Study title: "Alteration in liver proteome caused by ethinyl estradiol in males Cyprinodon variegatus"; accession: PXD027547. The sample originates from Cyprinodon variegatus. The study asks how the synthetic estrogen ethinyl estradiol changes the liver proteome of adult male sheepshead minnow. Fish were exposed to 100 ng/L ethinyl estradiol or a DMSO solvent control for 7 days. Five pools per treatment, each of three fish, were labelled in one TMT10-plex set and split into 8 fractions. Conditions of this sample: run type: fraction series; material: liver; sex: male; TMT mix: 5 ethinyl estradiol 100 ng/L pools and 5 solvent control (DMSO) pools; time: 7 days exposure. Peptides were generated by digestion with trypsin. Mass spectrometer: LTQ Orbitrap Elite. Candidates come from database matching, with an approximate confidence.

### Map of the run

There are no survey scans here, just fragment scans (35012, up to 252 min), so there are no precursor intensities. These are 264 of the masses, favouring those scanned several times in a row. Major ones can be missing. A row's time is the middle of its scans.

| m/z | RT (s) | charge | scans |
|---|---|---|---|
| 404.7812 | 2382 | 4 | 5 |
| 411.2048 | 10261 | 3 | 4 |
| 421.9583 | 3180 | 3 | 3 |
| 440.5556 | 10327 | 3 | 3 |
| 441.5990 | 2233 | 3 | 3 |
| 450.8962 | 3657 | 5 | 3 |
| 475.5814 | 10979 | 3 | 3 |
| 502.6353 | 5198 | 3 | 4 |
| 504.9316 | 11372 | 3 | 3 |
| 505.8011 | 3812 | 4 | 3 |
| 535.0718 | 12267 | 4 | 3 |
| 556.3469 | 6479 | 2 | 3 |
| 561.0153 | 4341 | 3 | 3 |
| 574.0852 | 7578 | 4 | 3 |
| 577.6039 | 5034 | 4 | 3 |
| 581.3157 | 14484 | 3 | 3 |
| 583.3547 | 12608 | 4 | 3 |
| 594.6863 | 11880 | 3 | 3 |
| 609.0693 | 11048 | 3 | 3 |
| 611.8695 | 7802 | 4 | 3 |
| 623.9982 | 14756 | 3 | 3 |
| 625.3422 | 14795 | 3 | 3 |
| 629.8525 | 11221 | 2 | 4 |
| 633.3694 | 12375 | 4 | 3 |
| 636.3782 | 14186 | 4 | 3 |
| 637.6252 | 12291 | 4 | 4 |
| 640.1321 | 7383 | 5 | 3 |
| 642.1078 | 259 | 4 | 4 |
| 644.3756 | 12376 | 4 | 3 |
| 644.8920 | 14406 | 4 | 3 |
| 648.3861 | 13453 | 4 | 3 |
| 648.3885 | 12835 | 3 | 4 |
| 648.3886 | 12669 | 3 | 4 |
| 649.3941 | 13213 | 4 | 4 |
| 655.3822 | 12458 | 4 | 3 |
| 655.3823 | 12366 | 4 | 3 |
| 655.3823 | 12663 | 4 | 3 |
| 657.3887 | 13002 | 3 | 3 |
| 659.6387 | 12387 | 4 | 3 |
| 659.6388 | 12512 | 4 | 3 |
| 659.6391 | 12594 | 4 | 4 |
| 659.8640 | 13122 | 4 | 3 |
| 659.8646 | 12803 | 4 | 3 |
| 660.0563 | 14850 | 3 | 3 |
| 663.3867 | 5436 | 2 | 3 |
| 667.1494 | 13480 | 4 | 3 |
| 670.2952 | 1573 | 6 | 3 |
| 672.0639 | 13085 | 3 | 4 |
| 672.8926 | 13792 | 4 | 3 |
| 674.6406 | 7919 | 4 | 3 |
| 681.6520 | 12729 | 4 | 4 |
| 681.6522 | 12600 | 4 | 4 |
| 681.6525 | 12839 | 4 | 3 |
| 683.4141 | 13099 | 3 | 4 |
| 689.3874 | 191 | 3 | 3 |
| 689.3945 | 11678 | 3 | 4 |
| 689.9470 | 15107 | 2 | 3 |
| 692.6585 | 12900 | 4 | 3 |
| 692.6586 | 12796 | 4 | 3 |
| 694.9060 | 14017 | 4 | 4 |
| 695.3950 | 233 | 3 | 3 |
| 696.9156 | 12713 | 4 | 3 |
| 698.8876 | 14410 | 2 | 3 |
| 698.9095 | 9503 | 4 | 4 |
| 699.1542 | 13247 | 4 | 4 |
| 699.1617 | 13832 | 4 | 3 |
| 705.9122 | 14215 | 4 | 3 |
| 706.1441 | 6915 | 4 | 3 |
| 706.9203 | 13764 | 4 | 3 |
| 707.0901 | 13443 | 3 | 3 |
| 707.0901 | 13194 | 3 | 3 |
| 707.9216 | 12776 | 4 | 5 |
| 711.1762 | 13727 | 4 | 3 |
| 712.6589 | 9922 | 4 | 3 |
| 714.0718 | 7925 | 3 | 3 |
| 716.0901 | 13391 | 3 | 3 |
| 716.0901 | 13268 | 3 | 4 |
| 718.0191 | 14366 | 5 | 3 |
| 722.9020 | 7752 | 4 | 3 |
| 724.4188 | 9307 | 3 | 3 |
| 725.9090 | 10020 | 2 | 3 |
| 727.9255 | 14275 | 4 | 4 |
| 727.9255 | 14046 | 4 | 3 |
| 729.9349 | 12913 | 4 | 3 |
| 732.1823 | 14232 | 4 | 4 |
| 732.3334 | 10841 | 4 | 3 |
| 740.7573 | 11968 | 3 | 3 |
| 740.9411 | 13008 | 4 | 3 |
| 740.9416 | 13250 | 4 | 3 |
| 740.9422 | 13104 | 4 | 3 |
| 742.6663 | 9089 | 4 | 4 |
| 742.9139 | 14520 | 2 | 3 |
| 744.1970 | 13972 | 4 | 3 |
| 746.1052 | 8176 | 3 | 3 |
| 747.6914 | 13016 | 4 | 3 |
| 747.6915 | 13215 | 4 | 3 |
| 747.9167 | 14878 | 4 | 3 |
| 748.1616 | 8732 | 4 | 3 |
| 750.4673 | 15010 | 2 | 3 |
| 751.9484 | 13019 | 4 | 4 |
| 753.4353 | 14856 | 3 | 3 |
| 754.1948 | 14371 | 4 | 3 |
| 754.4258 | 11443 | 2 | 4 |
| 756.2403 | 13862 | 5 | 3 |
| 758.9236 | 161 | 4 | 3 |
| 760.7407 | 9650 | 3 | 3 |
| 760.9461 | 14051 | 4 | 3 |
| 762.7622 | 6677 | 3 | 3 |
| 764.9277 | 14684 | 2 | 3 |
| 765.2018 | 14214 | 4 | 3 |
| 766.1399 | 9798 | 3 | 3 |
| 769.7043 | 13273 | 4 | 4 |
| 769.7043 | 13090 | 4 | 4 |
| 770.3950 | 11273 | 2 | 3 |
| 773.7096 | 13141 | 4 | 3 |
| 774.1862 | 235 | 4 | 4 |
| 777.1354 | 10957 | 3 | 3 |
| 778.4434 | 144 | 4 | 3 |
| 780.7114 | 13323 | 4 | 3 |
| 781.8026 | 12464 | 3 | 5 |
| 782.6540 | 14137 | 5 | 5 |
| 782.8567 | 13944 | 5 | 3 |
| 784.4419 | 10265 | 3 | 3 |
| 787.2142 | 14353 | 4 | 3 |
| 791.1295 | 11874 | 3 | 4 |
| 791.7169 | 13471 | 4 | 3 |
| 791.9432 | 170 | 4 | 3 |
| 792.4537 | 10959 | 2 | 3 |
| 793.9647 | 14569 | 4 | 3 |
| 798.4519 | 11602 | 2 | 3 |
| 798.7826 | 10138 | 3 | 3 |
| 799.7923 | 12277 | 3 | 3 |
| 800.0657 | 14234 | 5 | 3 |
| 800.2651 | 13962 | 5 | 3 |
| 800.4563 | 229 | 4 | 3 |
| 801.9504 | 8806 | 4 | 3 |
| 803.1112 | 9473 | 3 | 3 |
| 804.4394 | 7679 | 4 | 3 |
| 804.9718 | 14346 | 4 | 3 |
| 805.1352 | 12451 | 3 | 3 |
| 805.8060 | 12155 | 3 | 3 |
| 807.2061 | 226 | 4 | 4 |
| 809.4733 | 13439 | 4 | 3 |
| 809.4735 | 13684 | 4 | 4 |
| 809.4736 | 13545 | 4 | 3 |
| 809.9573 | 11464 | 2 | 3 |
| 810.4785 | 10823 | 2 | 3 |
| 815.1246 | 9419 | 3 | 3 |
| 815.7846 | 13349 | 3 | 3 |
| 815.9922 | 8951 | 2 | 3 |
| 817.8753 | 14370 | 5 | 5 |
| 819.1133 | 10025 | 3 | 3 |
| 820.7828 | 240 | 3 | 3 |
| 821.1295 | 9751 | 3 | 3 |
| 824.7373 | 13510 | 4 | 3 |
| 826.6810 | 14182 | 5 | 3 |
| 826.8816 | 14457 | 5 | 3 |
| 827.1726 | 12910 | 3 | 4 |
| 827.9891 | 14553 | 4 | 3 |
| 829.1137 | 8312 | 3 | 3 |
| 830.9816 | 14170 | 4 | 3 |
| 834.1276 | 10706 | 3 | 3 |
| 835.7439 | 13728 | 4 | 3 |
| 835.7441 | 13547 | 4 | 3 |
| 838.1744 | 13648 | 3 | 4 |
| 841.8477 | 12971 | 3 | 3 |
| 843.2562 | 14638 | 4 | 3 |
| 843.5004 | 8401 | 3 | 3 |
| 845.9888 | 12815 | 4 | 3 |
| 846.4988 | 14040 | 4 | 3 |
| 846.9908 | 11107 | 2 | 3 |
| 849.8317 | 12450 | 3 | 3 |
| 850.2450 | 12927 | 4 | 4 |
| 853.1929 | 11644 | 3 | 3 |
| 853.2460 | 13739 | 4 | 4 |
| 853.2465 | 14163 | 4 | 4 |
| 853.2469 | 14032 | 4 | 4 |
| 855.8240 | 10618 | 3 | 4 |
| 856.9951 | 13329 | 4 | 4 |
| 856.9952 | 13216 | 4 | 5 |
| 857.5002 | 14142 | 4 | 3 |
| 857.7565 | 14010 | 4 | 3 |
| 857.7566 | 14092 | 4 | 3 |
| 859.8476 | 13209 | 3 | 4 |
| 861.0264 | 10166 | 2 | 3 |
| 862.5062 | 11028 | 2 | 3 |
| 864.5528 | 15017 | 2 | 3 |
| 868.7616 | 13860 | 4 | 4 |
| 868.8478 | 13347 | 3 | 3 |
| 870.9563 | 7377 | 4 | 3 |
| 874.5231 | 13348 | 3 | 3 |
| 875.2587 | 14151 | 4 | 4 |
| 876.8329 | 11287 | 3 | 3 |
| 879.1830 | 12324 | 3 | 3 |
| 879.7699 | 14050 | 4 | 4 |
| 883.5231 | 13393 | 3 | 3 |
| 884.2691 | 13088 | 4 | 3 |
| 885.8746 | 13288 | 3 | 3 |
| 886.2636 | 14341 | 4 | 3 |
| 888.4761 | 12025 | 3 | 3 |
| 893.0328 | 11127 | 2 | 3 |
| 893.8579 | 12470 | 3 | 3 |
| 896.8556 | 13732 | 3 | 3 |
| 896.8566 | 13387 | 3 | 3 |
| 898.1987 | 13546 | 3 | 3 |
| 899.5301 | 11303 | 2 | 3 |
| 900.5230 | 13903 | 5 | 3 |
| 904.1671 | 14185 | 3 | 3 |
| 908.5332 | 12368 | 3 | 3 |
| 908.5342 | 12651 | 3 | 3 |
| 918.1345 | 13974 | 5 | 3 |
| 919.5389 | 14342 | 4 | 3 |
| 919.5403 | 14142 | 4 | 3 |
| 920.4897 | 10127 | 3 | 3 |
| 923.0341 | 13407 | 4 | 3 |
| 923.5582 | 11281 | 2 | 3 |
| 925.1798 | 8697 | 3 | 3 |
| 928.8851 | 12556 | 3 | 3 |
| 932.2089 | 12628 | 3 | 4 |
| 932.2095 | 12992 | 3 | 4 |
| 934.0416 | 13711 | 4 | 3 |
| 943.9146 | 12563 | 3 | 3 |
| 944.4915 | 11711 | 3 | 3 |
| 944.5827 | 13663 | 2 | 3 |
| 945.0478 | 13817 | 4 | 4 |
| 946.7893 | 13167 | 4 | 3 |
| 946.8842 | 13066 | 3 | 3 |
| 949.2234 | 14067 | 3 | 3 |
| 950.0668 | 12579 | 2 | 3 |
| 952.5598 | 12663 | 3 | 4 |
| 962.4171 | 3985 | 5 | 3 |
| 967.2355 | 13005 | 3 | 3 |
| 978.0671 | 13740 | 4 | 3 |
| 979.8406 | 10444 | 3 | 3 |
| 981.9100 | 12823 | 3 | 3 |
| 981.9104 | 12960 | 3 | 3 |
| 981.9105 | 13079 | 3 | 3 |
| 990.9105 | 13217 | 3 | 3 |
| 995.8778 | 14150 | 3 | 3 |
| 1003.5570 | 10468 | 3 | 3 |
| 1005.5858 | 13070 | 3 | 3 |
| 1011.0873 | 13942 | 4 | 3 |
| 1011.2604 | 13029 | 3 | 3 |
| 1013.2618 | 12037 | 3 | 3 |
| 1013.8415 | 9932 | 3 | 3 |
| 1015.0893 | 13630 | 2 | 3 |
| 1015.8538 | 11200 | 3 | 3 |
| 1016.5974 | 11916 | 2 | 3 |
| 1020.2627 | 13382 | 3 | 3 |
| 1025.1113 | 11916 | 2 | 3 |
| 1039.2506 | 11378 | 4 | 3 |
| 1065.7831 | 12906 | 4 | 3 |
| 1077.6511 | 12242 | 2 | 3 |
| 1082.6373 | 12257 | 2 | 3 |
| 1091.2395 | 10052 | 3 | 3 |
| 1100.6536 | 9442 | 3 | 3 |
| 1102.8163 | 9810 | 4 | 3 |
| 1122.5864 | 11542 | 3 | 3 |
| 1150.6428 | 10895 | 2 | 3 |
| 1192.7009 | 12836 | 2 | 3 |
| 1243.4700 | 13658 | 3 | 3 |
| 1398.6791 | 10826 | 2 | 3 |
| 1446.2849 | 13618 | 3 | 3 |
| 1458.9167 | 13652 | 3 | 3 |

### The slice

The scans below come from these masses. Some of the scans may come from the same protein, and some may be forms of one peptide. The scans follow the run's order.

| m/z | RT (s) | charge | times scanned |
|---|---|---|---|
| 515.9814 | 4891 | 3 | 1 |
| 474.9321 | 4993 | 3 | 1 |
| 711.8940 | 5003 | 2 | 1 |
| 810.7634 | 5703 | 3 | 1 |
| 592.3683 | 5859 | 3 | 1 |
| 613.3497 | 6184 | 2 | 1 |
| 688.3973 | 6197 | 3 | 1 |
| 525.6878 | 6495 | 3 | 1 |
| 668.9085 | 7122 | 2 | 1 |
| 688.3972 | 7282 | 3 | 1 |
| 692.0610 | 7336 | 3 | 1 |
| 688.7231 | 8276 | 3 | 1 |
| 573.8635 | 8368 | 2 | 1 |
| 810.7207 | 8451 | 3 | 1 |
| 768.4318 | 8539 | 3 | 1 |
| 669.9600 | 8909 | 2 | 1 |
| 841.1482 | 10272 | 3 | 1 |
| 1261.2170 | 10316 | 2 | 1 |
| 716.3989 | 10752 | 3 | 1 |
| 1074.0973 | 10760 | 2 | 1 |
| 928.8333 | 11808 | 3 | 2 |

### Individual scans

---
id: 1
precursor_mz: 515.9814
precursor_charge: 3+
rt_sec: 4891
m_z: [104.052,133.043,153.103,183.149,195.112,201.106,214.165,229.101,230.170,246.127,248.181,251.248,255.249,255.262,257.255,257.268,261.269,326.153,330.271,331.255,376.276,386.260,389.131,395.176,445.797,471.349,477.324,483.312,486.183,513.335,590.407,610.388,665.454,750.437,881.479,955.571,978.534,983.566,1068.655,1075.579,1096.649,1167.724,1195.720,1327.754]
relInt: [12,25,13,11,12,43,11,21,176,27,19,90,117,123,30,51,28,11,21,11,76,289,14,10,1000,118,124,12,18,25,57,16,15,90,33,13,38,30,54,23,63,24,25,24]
Peaks accounted for: {"104.052": "imm M", "133.043": "imm C(cam)", "230.170": "tag ion", "376.276": "y1", "471.349": "b2", "477.324": "y2", "590.407": "y3", "665.454": "b4", "750.437": "y4", "881.479": "y5", "978.534": "y6", "1075.579": "y7"}
Candidates, best first:
1. IK[TMT6plex]PPMC[Carbamidomethyl]ITK[TMT6plex] (confident, 99%)

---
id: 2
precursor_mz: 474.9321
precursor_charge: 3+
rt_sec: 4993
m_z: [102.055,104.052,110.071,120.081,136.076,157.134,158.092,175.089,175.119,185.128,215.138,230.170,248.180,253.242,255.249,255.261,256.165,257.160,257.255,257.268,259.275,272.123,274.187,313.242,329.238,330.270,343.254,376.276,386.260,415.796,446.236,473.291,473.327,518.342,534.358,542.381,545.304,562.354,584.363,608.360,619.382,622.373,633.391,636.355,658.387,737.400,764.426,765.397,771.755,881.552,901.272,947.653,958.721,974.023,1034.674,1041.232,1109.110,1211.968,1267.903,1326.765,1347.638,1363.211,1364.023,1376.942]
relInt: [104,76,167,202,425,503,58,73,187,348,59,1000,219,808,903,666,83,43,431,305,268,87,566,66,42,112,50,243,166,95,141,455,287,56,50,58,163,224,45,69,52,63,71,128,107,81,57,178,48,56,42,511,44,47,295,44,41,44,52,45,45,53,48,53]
Peaks accounted for: {"102.055": "imm E", "136.076": "imm Y", "158.092": "y1-17", "175.119": "y1", "230.170": "tag ion", "257.160": "y2-17", "272.123": "internal-VGD", "274.187": "y2", "446.236": "y4", "473.291": "b2", "545.304": "y5", "608.360": "a3", "636.355": "b3", "658.387": "y6", "737.400": "a4", "765.397": "b4"}
Candidates, best first:
1. DK[TMT6plex]YEIVGDVR (confident, 99%)

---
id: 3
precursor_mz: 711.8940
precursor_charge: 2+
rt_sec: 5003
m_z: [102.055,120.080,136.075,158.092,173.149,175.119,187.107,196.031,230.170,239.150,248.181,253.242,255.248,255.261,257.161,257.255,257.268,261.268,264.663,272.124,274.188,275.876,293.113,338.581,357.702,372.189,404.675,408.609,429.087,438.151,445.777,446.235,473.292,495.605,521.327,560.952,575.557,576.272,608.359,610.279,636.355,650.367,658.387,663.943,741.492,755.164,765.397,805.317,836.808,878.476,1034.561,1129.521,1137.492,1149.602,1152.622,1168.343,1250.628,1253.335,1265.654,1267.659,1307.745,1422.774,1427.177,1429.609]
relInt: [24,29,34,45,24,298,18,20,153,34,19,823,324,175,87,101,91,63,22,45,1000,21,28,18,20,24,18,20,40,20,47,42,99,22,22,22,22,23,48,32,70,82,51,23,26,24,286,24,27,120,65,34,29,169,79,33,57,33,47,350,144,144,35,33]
The same neutral mass as scan 2, at another charge and at about the same time. The peaks in common include scan 2's b2, b3, b4, y1, y2, y4 and y6.
Peaks accounted for: {"102.055": "imm E", "136.075": "imm Y", "158.092": "y1-17", "175.119": "y1", "230.170": "tag ion", "257.161": "y2-17", "272.124": "internal-VGD", "274.188": "y2", "293.113": "internal-YE", "372.189": "y3-17", "446.235": "y4", "473.292": "b2", "521.327": "internal-K[TMT6plex]Y", "608.359": "a3", "636.355": "b3", "650.367": "internal-K[TMT6plex]YE", "658.387": "y6", "765.397": "b4", "878.476": "b5", "1034.561": "b7", "1149.602": "b8", "1307.745": "y9", "1422.774": "precursor"}
Candidates, best first:
1. DK[TMT6plex]YEIVGDVR (confident, 99%)

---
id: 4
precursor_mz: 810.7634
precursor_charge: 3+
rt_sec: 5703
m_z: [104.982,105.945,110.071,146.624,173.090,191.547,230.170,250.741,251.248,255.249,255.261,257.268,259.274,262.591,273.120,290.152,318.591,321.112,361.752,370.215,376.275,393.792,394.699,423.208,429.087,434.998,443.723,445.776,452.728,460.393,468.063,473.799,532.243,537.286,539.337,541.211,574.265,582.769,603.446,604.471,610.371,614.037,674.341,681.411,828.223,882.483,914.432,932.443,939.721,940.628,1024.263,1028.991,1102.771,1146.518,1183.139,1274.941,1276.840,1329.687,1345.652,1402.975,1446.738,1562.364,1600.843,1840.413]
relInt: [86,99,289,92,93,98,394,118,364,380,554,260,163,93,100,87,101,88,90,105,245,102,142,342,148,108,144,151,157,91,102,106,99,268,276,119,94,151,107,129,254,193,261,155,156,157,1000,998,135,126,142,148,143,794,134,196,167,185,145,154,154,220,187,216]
Peaks accounted for: {"110.071": "imm H", "230.170": "tag ion", "273.120": "internal-SNA", "376.275": "y1", "394.699": "b6(2+)", "423.208": "b7(2+)", "532.243": "b9(2+)", "537.286": "b3", "539.337": "y2", "582.769": "b10(2+)", "610.371": "y3", "674.341": "b4", "681.411": "y4", "882.483": "y6", "914.432": "b8-18", "932.443": "b8", "1146.518": "b10-18"}
Candidates, best first:
1. [TMT6plex]-GSYHGGGSMTIGLTSNAAYK[TMT6plex] (fairly confident, 90%)

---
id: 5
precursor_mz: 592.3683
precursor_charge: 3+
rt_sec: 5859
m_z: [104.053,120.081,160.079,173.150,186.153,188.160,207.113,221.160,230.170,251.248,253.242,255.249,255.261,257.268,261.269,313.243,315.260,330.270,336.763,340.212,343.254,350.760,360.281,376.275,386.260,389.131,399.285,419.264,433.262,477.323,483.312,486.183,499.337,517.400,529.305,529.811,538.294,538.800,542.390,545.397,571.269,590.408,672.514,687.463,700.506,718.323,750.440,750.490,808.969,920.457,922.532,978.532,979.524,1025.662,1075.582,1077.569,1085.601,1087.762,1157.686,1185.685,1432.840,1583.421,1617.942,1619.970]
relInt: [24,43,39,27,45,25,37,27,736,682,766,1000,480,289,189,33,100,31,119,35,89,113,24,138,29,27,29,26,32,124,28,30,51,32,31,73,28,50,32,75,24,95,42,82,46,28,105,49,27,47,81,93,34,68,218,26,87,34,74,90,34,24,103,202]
Relative to scan 1, the neutral mass is about 229.16 Da heavier. Shared peaks include that scan's y1, y2, y3, y4, y6 and y7. Moved by the same mass: that scan's b2 to 700.506.
Peaks accounted for: {"104.053": "imm M", "230.170": "tag ion", "315.260": "a1", "343.254": "b1", "350.760": "b2(2+)", "376.275": "y1", "399.285": "b3(2+)", "477.323": "y2", "538.294": "y7(2+)", "590.408": "y3", "672.514": "a2", "700.506": "b2", "750.440": "y4", "978.532": "y6", "1025.662": "b5", "1075.582": "y7", "1157.686": "a6", "1185.685": "b6", "1432.840": "y8"}
Candidates, best first:
1. [TMT6plex]-IK[TMT6plex]PPMC[Carbamidomethyl]ITK[TMT6plex] (confident, 99%)

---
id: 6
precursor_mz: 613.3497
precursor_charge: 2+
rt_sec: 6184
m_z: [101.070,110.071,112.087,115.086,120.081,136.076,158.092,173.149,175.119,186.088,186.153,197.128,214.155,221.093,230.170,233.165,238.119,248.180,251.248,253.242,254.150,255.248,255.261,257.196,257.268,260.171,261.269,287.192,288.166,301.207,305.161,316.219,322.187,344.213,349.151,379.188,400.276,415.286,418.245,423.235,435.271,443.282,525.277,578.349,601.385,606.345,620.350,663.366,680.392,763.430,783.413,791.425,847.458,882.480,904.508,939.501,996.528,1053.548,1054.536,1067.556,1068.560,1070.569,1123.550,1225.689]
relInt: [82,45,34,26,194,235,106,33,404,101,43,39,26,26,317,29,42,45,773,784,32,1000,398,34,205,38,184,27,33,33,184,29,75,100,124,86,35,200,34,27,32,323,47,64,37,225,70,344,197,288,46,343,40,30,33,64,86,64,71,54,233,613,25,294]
Peaks accounted for: {"101.070": "imm Q", "112.087": "imm R-17", "120.081": "imm F", "136.076": "imm Y", "158.092": "y1-17", "175.119": "y1", "230.170": "tag ion", "287.192": "b1", "305.161": "y2-17", "316.219": "a2", "322.187": "y2", "344.213": "b2", "349.151": "internal-YGQ", "415.286": "a3", "418.245": "y3-17", "435.271": "y3", "443.282": "b3", "578.349": "a4", "606.345": "b4", "620.350": "y5", "663.366": "b5", "763.430": "a6", "783.413": "y6", "791.425": "b6", "882.480": "y7", "904.508": "b7", "939.501": "y8", "1225.689": "precursor"}
Candidates, best first:
1. [TMT6plex]-GGVYGQIFR (confident, 99%)

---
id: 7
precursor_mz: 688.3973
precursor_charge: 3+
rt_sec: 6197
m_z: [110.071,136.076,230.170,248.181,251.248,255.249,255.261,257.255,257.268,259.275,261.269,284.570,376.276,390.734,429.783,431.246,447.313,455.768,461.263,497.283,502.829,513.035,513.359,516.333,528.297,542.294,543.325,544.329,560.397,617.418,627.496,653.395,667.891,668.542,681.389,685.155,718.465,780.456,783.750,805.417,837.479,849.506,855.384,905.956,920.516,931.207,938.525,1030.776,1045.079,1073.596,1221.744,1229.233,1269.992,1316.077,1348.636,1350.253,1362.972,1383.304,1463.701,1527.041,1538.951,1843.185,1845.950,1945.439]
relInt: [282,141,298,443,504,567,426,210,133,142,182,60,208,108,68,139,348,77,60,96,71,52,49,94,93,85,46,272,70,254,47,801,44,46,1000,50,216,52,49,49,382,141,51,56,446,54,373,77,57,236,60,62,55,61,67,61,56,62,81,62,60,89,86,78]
Peaks accounted for: {"110.071": "imm H", "136.076": "imm Y", "230.170": "tag ion", "376.276": "y1", "390.734": "b5(2+)", "431.246": "b2", "447.313": "y2", "516.333": "a3", "542.294": "b8-18(2+)", "544.329": "b3", "560.397": "y3", "617.418": "y4", "653.395": "a4", "681.389": "b4", "718.465": "y5", "780.456": "b5", "837.479": "b6", "849.506": "y6", "920.516": "b7-18", "938.525": "b7"}
Candidates, best first:
1. [TMT6plex]-NSLHVGTYLMTGLAK[TMT6plex] (confident, 99%)

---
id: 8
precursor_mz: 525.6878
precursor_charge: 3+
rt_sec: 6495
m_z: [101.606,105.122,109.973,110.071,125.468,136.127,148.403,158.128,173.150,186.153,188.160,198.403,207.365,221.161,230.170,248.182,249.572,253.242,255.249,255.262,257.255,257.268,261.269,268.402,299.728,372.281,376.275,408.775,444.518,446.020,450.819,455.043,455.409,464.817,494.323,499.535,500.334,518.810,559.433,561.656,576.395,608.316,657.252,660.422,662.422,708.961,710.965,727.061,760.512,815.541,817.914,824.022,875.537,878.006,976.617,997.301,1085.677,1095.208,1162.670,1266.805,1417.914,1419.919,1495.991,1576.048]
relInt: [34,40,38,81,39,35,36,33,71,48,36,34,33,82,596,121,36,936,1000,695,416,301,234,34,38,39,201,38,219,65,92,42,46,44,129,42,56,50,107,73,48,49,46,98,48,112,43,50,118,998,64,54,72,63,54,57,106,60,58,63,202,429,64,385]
Peaks accounted for: {"230.170": "tag ion", "376.275": "y1", "464.817": "b4(2+)", "500.334": "b5(2+)", "559.433": "a1", "576.395": "y3", "760.512": "y5", "815.541": "b3", "875.537": "y6"}
Candidates, best first:
1. [TMT6plex]-K[TMT6plex]LDLASLK[TMT6plex] (fairly confident, 95%)

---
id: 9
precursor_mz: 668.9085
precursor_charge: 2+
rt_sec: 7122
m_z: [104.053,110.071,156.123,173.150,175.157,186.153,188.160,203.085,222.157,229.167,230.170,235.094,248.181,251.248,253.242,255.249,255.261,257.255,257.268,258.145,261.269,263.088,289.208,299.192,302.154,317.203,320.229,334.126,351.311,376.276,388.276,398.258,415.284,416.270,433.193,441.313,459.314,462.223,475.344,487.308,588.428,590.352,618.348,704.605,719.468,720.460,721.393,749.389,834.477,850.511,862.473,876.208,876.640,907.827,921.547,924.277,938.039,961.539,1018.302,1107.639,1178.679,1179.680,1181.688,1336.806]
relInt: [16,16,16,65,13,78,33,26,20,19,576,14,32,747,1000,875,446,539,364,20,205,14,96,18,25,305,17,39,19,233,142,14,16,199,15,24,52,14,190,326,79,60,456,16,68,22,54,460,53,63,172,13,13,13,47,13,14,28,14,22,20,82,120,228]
Peaks accounted for: {"104.053": "imm M", "230.170": "tag ion", "289.208": "a1", "302.154": "internal-VAM", "317.203": "b1", "334.126": "internal-AMM", "376.276": "y1", "388.276": "a2", "398.258": "b2-18", "416.270": "b2", "433.193": "internal-VAMM", "459.314": "a3", "475.344": "y2", "487.308": "b3", "588.428": "y3", "590.352": "a4", "618.348": "b4", "719.468": "y4", "721.393": "a5", "749.389": "b5", "834.477": "a6", "850.511": "y5", "862.473": "b6", "921.547": "y6", "961.539": "b7", "1336.806": "precursor"}
Candidates, best first:
1. [TMT6plex]-SVAMMIVK[TMT6plex] (confident, 99%)

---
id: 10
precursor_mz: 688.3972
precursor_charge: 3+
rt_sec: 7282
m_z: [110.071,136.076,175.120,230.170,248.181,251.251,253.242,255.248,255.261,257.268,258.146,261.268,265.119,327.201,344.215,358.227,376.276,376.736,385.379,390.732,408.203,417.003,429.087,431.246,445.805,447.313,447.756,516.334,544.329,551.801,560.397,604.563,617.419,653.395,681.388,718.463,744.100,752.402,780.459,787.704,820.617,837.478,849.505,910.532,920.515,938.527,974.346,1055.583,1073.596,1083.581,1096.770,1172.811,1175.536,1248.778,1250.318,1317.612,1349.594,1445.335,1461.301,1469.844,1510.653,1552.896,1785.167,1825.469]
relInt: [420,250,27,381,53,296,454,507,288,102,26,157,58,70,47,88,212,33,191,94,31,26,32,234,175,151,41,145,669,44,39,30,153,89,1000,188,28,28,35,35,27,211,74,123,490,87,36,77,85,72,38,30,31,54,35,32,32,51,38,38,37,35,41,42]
Same precursor as scan 7, but 18 min later. Recurring here: scan 7's b6, b7, y1, y2, y3, y4, y5 and y6.
Peaks accounted for: {"110.071": "imm H", "136.076": "imm Y", "230.170": "tag ion", "258.146": "internal-VGT", "265.119": "internal-TY", "344.215": "b1", "376.276": "y1", "390.732": "b5(2+)", "431.246": "b2", "447.313": "y2", "516.334": "a3", "544.329": "b3", "560.397": "y3", "617.419": "y4", "653.395": "a4", "681.388": "b4", "718.463": "y5", "752.402": "b12(2+)", "780.459": "b5", "837.478": "b6", "849.505": "y6", "910.532": "a7", "920.515": "b7-18", "938.527": "b7", "1083.581": "b8-18"}
Candidates, best first:
1. [TMT6plex]-NSLHVGTYLMTGLAK[TMT6plex] (confident, 99%)

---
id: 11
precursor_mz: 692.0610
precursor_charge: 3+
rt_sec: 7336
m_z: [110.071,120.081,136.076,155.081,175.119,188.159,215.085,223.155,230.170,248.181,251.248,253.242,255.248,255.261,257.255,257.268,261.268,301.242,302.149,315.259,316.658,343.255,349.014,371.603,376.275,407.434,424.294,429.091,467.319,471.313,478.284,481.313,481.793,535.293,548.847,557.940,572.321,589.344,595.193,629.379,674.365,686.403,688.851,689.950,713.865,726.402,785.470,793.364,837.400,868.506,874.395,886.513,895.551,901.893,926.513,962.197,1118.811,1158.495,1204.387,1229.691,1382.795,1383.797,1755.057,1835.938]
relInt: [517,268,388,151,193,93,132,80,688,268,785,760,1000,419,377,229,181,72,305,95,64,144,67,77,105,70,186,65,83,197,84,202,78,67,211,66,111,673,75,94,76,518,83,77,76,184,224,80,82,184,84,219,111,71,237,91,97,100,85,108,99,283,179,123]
Peaks accounted for: {"110.071": "imm H", "120.081": "imm F", "136.076": "imm Y", "175.119": "y1", "230.170": "tag ion", "302.149": "internal-PGF", "315.259": "a1", "343.255": "b1", "471.313": "b2", "535.293": "y15(3+)", "572.321": "y5-17", "589.344": "y5", "629.379": "b4", "686.403": "b5", "726.402": "y6", "785.470": "b6", "868.506": "b7-18", "886.513": "b7", "926.513": "y8"}
Candidates, best first:
1. [TMT6plex]-LQGTGVTVYSLHPGFIR (confident, 99%)

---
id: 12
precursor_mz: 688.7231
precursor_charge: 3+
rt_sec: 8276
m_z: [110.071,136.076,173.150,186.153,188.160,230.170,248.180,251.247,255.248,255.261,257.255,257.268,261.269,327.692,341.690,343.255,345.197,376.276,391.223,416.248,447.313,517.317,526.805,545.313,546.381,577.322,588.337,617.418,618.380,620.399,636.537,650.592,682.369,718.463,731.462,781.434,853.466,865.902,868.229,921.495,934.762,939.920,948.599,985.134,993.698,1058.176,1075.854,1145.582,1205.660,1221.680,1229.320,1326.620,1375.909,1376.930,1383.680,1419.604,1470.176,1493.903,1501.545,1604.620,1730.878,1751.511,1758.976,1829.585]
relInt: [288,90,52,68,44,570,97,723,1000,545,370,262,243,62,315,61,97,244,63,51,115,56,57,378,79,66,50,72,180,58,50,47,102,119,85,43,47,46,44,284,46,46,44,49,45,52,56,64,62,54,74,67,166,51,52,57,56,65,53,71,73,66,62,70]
Relative to scan 7, the neutral mass is about 0.98 Da heavier. Recurring here: that scan's y1, y2, y4 and y5. Moved by the same mass, divided by the ion's charge: that scan's b3 to 545.313, b4 to 682.369, b5 to 781.434, b5(2+) to 391.223.
Peaks accounted for: {"110.071": "imm H", "136.076": "imm Y", "230.170": "tag ion", "341.690": "b4(2+)", "345.197": "b1", "376.276": "y1", "391.223": "b5(2+)", "416.248": "y6-18(2+)", "447.313": "y2", "517.317": "a3", "545.313": "b3", "617.418": "y4", "682.369": "b4", "718.463": "y5", "781.434": "b5", "921.495": "b7-18"}
Candidates, best first:
1. [TMT6plex]-N[Deamidated]SLHVGTYLMTGLAK[TMT6plex] (confident, 99%)

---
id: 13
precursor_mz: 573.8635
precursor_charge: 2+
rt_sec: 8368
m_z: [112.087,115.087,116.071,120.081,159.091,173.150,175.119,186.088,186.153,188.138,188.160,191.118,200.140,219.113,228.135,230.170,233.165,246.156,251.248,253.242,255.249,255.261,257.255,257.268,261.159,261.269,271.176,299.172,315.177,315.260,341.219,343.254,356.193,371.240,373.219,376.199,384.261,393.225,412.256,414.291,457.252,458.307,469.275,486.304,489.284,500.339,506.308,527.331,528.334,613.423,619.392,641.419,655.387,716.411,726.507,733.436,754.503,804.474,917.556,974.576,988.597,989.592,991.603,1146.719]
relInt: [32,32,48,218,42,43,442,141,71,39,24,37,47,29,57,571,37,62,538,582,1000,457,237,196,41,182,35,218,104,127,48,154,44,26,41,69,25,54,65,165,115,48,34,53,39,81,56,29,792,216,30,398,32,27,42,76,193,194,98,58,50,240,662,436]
Peaks accounted for: {"112.087": "imm R-17", "120.081": "imm F", "175.119": "y1", "230.170": "tag ion", "246.156": "y2", "299.172": "internal-ANI", "315.260": "a1", "341.219": "internal-NIL", "343.254": "b1", "376.199": "y3-17", "393.225": "y3", "412.256": "internal-ANIL", "414.291": "b2", "489.284": "y4-17", "500.339": "a3", "506.308": "y4", "528.334": "b3", "613.423": "a4", "619.392": "y5", "641.419": "b4", "716.411": "y6-17", "726.507": "a5", "733.436": "y6", "754.503": "b5", "804.474": "y7", "1146.719": "precursor"}
Candidates, best first:
1. [TMT6plex]-LANILFAR (confident, 99%)

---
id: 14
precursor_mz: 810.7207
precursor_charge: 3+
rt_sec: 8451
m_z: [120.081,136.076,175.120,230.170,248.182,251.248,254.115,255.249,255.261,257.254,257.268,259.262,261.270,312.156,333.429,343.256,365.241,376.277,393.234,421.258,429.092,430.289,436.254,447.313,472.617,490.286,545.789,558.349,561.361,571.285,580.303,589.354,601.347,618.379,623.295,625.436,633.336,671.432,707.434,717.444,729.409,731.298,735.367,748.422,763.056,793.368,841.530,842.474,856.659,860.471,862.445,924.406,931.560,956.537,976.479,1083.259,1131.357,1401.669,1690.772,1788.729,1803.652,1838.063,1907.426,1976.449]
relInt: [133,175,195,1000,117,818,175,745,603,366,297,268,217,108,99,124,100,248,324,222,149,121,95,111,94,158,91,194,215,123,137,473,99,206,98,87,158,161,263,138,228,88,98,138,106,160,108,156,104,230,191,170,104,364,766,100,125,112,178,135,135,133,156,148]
Peaks accounted for: {"120.081": "imm F", "136.076": "imm Y", "175.120": "y1", "230.170": "tag ion", "312.156": "internal-PDV", "365.241": "a1", "393.234": "b1", "421.258": "y3", "490.286": "b2", "561.361": "a3", "589.354": "b3", "633.336": "y5", "793.368": "y6", "860.471": "b6", "924.406": "y7"}
Candidates, best first:
1. [TMT6plex]-YPVPSSLGC[Carbamidomethyl]TNTMC[Carbamidomethyl]PDVFR (confident, 99%)
Looks chimeric with: [TMT6plex]-HFGSFGNLSTYASIVGNAK[TMT6plex] (3+), giving y1 376.277, y2 447.313, y4 618.379, y5 717.444, b6 862.445, b7 976.479

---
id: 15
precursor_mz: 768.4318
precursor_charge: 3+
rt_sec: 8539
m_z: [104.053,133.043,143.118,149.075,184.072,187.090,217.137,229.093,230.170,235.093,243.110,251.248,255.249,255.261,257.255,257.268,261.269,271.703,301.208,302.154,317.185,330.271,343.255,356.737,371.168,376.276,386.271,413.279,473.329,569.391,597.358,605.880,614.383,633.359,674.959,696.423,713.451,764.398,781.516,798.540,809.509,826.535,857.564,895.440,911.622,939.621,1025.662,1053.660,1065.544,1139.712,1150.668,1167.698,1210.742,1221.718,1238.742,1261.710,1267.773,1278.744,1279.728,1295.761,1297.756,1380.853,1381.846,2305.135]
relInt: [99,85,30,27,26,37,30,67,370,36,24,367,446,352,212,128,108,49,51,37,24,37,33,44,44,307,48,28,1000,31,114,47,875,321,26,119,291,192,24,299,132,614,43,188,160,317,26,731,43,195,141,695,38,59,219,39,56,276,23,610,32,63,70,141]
Peaks accounted for: {"104.053": "imm M", "133.043": "imm C(cam)", "229.093": "internal-NN", "230.170": "tag ion", "243.110": "internal-NAG", "302.154": "internal-GIM", "317.185": "y3(2+)", "376.276": "y1", "386.271": "b1", "473.329": "y2", "597.358": "b3-17", "614.383": "b3", "633.359": "y3", "696.423": "b4-17", "713.451": "b4", "764.398": "y4", "798.540": "a5", "809.509": "b5-17", "826.535": "b5", "895.440": "y5", "911.622": "a6", "939.621": "b6", "1025.662": "a7", "1053.660": "b7", "1065.544": "y7", "1139.712": "a8", "1150.668": "b8-17", "1167.698": "b8", "1210.742": "a9", "1221.718": "b9-17", "1238.742": "b9", "1267.773": "a10", "1278.744": "b10-17", "1295.761": "b10"}
Candidates, best first:
1. [TMT6plex]-RLDVLINNAGIMMC[Carbamidomethyl]PK[TMT6plex] (confident, 99%)

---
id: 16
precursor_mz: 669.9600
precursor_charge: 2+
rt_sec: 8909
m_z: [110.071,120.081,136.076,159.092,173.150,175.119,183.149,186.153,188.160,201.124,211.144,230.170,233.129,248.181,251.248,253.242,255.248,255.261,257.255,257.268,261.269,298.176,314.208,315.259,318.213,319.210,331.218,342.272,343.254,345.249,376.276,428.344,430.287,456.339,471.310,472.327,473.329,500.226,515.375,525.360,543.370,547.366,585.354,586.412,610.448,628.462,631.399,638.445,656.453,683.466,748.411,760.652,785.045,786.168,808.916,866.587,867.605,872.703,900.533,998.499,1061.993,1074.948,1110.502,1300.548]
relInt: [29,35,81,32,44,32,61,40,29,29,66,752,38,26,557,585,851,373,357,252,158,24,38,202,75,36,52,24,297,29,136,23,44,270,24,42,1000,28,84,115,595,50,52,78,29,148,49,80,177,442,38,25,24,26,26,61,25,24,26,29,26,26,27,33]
Peaks accounted for: {"230.170": "tag ion", "298.176": "internal-SIP", "314.208": "internal-LSI", "315.259": "a1", "343.254": "b1", "376.276": "y1", "428.344": "a2", "456.339": "b2", "473.329": "y2", "515.375": "a3", "525.360": "b3-18", "543.370": "b3", "586.412": "y3", "628.462": "a4", "638.445": "b4-18", "656.453": "b4", "683.466": "y4", "866.587": "b6"}
Candidates, best first:
1. [TMT6plex]-LLSIPLPK[TMT6plex] (confident, 98%)

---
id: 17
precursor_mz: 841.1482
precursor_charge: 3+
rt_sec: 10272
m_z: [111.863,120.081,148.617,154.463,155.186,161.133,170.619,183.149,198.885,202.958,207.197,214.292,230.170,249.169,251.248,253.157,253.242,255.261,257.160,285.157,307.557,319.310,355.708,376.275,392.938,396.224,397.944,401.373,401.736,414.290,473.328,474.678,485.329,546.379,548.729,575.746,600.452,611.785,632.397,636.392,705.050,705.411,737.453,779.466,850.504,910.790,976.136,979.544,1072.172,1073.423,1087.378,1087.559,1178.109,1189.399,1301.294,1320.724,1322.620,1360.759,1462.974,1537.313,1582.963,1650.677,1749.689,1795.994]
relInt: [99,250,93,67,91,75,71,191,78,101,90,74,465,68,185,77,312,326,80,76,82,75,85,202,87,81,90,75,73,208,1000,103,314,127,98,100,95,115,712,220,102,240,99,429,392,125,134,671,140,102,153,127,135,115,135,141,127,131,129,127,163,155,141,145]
Peaks accounted for: {"120.081": "imm F", "230.170": "tag ion", "285.157": "internal-QGV", "376.275": "y1", "396.224": "internal-PIQG", "414.290": "b2", "473.328": "y2", "485.329": "b3", "632.397": "b4", "636.392": "y3", "779.466": "b5", "850.504": "b6", "979.544": "b7"}
Candidates, best first:
1. [TMT6plex]-IAAFFAEPIQGVGGAVQYPK[TMT6plex] (fairly confident, 90%)

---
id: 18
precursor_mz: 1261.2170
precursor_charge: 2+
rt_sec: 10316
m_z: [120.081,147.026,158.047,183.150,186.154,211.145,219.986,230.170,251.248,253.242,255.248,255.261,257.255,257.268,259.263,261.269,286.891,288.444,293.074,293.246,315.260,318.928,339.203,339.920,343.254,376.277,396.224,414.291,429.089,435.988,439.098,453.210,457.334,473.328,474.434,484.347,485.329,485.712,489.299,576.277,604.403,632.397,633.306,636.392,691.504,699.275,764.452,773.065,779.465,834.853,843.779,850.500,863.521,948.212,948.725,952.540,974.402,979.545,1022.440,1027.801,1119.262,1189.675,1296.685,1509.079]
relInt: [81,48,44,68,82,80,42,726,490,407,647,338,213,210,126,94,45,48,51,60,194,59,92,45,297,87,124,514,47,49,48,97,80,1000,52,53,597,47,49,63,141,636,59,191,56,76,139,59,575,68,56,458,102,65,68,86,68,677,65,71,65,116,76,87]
Same neutral mass as scan 17, at another charge. Recurring here: that scan's b3, b4, b5, b6, b7, y1, y2 and y3.
Peaks accounted for: {"120.081": "imm F", "183.150": "internal-PI-28", "211.145": "internal-PI", "230.170": "tag ion", "315.260": "a1", "339.203": "internal-PIQ", "343.254": "b1", "376.277": "y1", "396.224": "internal-PIQG", "414.291": "b2", "457.334": "a3", "473.328": "y2", "485.329": "b3", "604.403": "a4", "632.397": "b4", "636.392": "y3", "764.452": "y4", "779.465": "b5", "850.500": "b6", "863.521": "y5", "979.545": "b7", "1189.675": "b9"}
Candidates, best first:
1. [TMT6plex]-IAAFFAEPIQGVGGAVQYPK[TMT6plex] (confident, 99%)

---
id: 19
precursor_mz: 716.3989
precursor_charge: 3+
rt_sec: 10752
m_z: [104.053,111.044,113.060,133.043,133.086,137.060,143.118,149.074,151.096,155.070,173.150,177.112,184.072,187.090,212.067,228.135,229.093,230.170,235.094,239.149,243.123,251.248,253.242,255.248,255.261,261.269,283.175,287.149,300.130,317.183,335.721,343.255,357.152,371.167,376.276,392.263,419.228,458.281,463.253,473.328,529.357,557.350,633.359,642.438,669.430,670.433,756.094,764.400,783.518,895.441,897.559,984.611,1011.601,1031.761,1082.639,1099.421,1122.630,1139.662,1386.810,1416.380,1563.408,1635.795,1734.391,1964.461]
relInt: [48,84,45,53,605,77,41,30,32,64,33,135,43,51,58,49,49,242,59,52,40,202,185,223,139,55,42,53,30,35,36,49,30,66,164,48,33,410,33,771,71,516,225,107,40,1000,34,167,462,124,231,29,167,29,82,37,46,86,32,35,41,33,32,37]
Relative to scan 15, the neutral mass is about 156.10 Da lighter. Shared peaks include scan 15's y1, y2, y3, y3(2+), y4 and y5. Moved by the same mass: scan 15's b3 to 458.281 (b2 here), b4 to 557.350 (b3 here), b5 to 670.433 (b4 here), b6 to 783.518 (b5 here), b7 to 897.559 (b6 here).
Peaks accounted for: {"104.053": "imm M", "133.043": "imm C(cam)", "228.135": "internal-IN", "229.093": "internal-NN", "230.170": "tag ion", "300.130": "internal-NNA", "317.183": "y3(2+)", "343.255": "b1", "357.152": "internal-NNAG", "376.276": "y1", "458.281": "b2", "473.328": "y2", "529.357": "a3", "557.350": "b3", "633.359": "y3", "642.438": "a4", "670.433": "b4", "764.400": "y4", "783.518": "b5", "895.441": "y5", "897.559": "b6", "1011.601": "b7", "1082.639": "b8", "1122.630": "b9-17", "1139.662": "b9"}
Candidates, best first:
1. [TMT6plex]-LDVLINNAGIMMC[Carbamidomethyl]PK[TMT6plex] (confident, 99%)

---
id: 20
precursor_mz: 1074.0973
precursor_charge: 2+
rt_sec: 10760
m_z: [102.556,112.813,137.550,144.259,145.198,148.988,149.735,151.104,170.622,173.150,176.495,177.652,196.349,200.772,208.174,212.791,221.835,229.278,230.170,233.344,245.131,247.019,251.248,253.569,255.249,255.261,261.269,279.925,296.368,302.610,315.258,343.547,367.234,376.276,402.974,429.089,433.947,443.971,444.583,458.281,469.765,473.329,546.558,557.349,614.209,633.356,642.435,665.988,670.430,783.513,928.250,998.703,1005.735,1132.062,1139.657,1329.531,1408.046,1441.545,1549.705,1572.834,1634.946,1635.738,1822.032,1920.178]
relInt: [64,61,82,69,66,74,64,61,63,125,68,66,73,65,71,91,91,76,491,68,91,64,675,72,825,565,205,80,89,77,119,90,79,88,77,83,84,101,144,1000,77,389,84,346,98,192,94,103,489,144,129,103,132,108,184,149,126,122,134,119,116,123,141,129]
Same neutral mass as scan 19, at another charge and at about the same time. The peaks in common include scan 19's b2, b3, b4, b5, b9, y1, y2 and y3.
Peaks accounted for: {"230.170": "tag ion", "315.258": "a1", "376.276": "y1", "458.281": "b2", "473.329": "y2", "557.349": "b3", "633.356": "y3", "642.435": "a4", "670.430": "b4", "783.513": "b5", "1139.657": "b9"}
Candidates, best first:
1. [TMT6plex]-LDVLINNAGIMMC[Carbamidomethyl]PK[TMT6plex] (confident, 99%)

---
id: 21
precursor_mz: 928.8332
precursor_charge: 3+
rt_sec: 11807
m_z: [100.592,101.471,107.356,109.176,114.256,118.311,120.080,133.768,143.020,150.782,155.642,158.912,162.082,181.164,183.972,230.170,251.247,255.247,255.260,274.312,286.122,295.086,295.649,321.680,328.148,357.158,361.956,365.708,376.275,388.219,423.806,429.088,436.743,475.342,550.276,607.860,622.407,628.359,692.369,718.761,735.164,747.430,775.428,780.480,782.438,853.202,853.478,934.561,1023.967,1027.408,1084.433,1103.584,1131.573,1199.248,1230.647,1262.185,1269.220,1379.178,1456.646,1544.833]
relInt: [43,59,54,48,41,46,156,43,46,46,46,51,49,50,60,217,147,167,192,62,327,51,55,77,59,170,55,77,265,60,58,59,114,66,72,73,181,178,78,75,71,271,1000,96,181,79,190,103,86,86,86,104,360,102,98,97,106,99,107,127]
Peaks accounted for: {"120.080": "imm F", "230.170": "tag ion", "286.122": "internal-PMG", "357.158": "internal-PMGA", "376.275": "y1", "475.342": "y2", "622.407": "y3", "628.359": "b5", "747.430": "a6", "775.428": "b6", "782.438": "y4", "853.478": "y5", "1103.584": "a10", "1131.573": "b10", "1230.647": "b11"}
Candidates, best first:
1. [TMT6plex]-GIGNGFPMGAVVTTSEIAAC[Carbamidomethyl]FVK[TMT6plex] (fairly confident, 90%)

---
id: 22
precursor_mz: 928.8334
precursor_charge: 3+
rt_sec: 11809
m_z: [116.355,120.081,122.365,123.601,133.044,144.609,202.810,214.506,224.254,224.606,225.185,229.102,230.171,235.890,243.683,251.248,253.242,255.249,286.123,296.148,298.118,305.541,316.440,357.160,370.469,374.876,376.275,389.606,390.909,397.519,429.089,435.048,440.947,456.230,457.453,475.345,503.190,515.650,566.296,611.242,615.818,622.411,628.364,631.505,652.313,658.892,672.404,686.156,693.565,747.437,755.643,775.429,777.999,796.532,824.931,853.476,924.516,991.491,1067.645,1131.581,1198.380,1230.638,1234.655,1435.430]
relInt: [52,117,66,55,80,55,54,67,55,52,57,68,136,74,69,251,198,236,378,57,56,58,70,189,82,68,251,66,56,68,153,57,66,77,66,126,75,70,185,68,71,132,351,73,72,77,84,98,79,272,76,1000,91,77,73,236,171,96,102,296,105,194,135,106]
Same precursor as scan 21 and at about the same time. Shared peaks include scan 21's b5, b6, b10, b11, y1, y2, y3 and y5.
Peaks accounted for: {"120.081": "imm F", "133.044": "imm C(cam)", "230.171": "tag ion", "286.123": "internal-PMG", "357.160": "internal-PMGA", "376.275": "y1", "456.230": "internal-PMGAV", "475.345": "y2", "622.411": "y3", "628.364": "b5", "747.437": "a6", "775.429": "b6", "853.476": "y5", "924.516": "y6", "1131.581": "b10", "1230.638": "b11"}
Candidates, best first:
1. [TMT6plex]-GIGNGFPMGAVVTTSEIAAC[Carbamidomethyl]FVK[TMT6plex] (fairly confident, 90%)

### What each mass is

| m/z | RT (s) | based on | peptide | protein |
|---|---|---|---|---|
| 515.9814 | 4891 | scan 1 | IK[TMT6plex]PPMC[Carbamidomethyl]ITK[TMT6plex] | Alanine--glyoxylate aminotransferase 2, mitochondrial (A0A3Q2D6X2) |
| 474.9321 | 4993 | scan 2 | DK[TMT6plex]YEIVGDVR | Alanine--glyoxylate aminotransferase 2, mitochondrial (A0A3Q2D6X2) |
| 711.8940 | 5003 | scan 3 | DK[TMT6plex]YEIVGDVR | Alanine--glyoxylate aminotransferase 2, mitochondrial (A0A3Q2D6X2) |
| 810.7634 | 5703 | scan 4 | [TMT6plex]-GSYHGGGSMTIGLTSNAAYK[TMT6plex] | Alanine--glyoxylate aminotransferase 2, mitochondrial (A0A3Q2D6X2) |
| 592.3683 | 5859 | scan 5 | [TMT6plex]-IK[TMT6plex]PPMC[Carbamidomethyl]ITK[TMT6plex] | Alanine--glyoxylate aminotransferase 2, mitochondrial (A0A3Q2D6X2) |
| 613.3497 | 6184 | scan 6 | [TMT6plex]-GGVYGQIFR | Alanine--glyoxylate aminotransferase 2, mitochondrial (A0A3Q2D6X2) |
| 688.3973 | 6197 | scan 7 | [TMT6plex]-NSLHVGTYLMTGLAK[TMT6plex] | Alanine--glyoxylate aminotransferase 2, mitochondrial (A0A3Q2D6X2) |
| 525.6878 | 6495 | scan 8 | [TMT6plex]-K[TMT6plex]LDLASLK[TMT6plex] | Si:ch211-107o10.3 (A0A3Q2D4U4) |
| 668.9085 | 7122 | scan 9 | [TMT6plex]-SVAMMIVK[TMT6plex] | Si:ch211-107o10.3 (A0A3Q2D4U4) |
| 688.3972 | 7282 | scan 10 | [TMT6plex]-NSLHVGTYLMTGLAK[TMT6plex] | Alanine--glyoxylate aminotransferase 2, mitochondrial (A0A3Q2D6X2) |
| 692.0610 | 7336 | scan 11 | [TMT6plex]-LQGTGVTVYSLHPGFIR | Si:ch211-107o10.3 (A0A3Q2D4U4) |
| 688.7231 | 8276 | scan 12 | [TMT6plex]-N[Deamidated]SLHVGTYLMTGLAK[TMT6plex] | Alanine--glyoxylate aminotransferase 2, mitochondrial (A0A3Q2D6X2) |
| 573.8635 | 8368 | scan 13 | [TMT6plex]-LANILFAR | Si:ch211-107o10.3 (A0A3Q2D4U4) |
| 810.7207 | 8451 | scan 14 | [TMT6plex]-YPVPSSLGC[Carbamidomethyl]TNTMC[Carbamidomethyl]PDVFR | Alanine--glyoxylate aminotransferase 2, mitochondrial (A0A3Q2D6X2) |
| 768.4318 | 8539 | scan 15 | [TMT6plex]-RLDVLINNAGIMMC[Carbamidomethyl]PK[TMT6plex] | Si:ch211-107o10.3 (A0A3Q2D4U4) |
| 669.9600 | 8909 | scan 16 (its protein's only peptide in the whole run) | [TMT6plex]-LLSIPLPK[TMT6plex] | Very-long-chain (3R)-3-hydroxyacyl-CoA dehydratase (A0A3Q2DCB2) (rests on one peptide) |
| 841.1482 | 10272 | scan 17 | [TMT6plex]-IAAFFAEPIQGVGGAVQYPK[TMT6plex] | Alanine--glyoxylate aminotransferase 2, mitochondrial (A0A3Q2D6X2) |
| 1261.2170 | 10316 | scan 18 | [TMT6plex]-IAAFFAEPIQGVGGAVQYPK[TMT6plex] | Alanine--glyoxylate aminotransferase 2, mitochondrial (A0A3Q2D6X2) |
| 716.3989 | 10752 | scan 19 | [TMT6plex]-LDVLINNAGIMMC[Carbamidomethyl]PK[TMT6plex] | Si:ch211-107o10.3 (A0A3Q2D4U4) |
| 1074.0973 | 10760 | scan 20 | [TMT6plex]-LDVLINNAGIMMC[Carbamidomethyl]PK[TMT6plex] | Si:ch211-107o10.3 (A0A3Q2D4U4) |
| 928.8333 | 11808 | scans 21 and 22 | [TMT6plex]-GIGNGFPMGAVVTTSEIAAC[Carbamidomethyl]FVK[TMT6plex] | Alanine--glyoxylate aminotransferase 2, mitochondrial (A0A3Q2D6X2) |

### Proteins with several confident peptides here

- Scans 1, 2, 3, 4, 5, 6, 7, 10, 12, 14, 17, 18, 21 and 22: 8 peptides of Alanine--glyoxylate aminotransferase 2, mitochondrial (A0A3Q2D6X2). These scans cover residues 201-239, 287-306, 357-379, 411-425, 428-437 and 479-496 of its 517 residues.
- Scans 8, 9, 11, 13, 15, 19 and 20: 6 peptides of Si:ch211-107o10.3 (A0A3Q2D4U4). These scans cover residues 29-36, 51-66, 138-145, 151-167 and 187-194 of its 252 residues.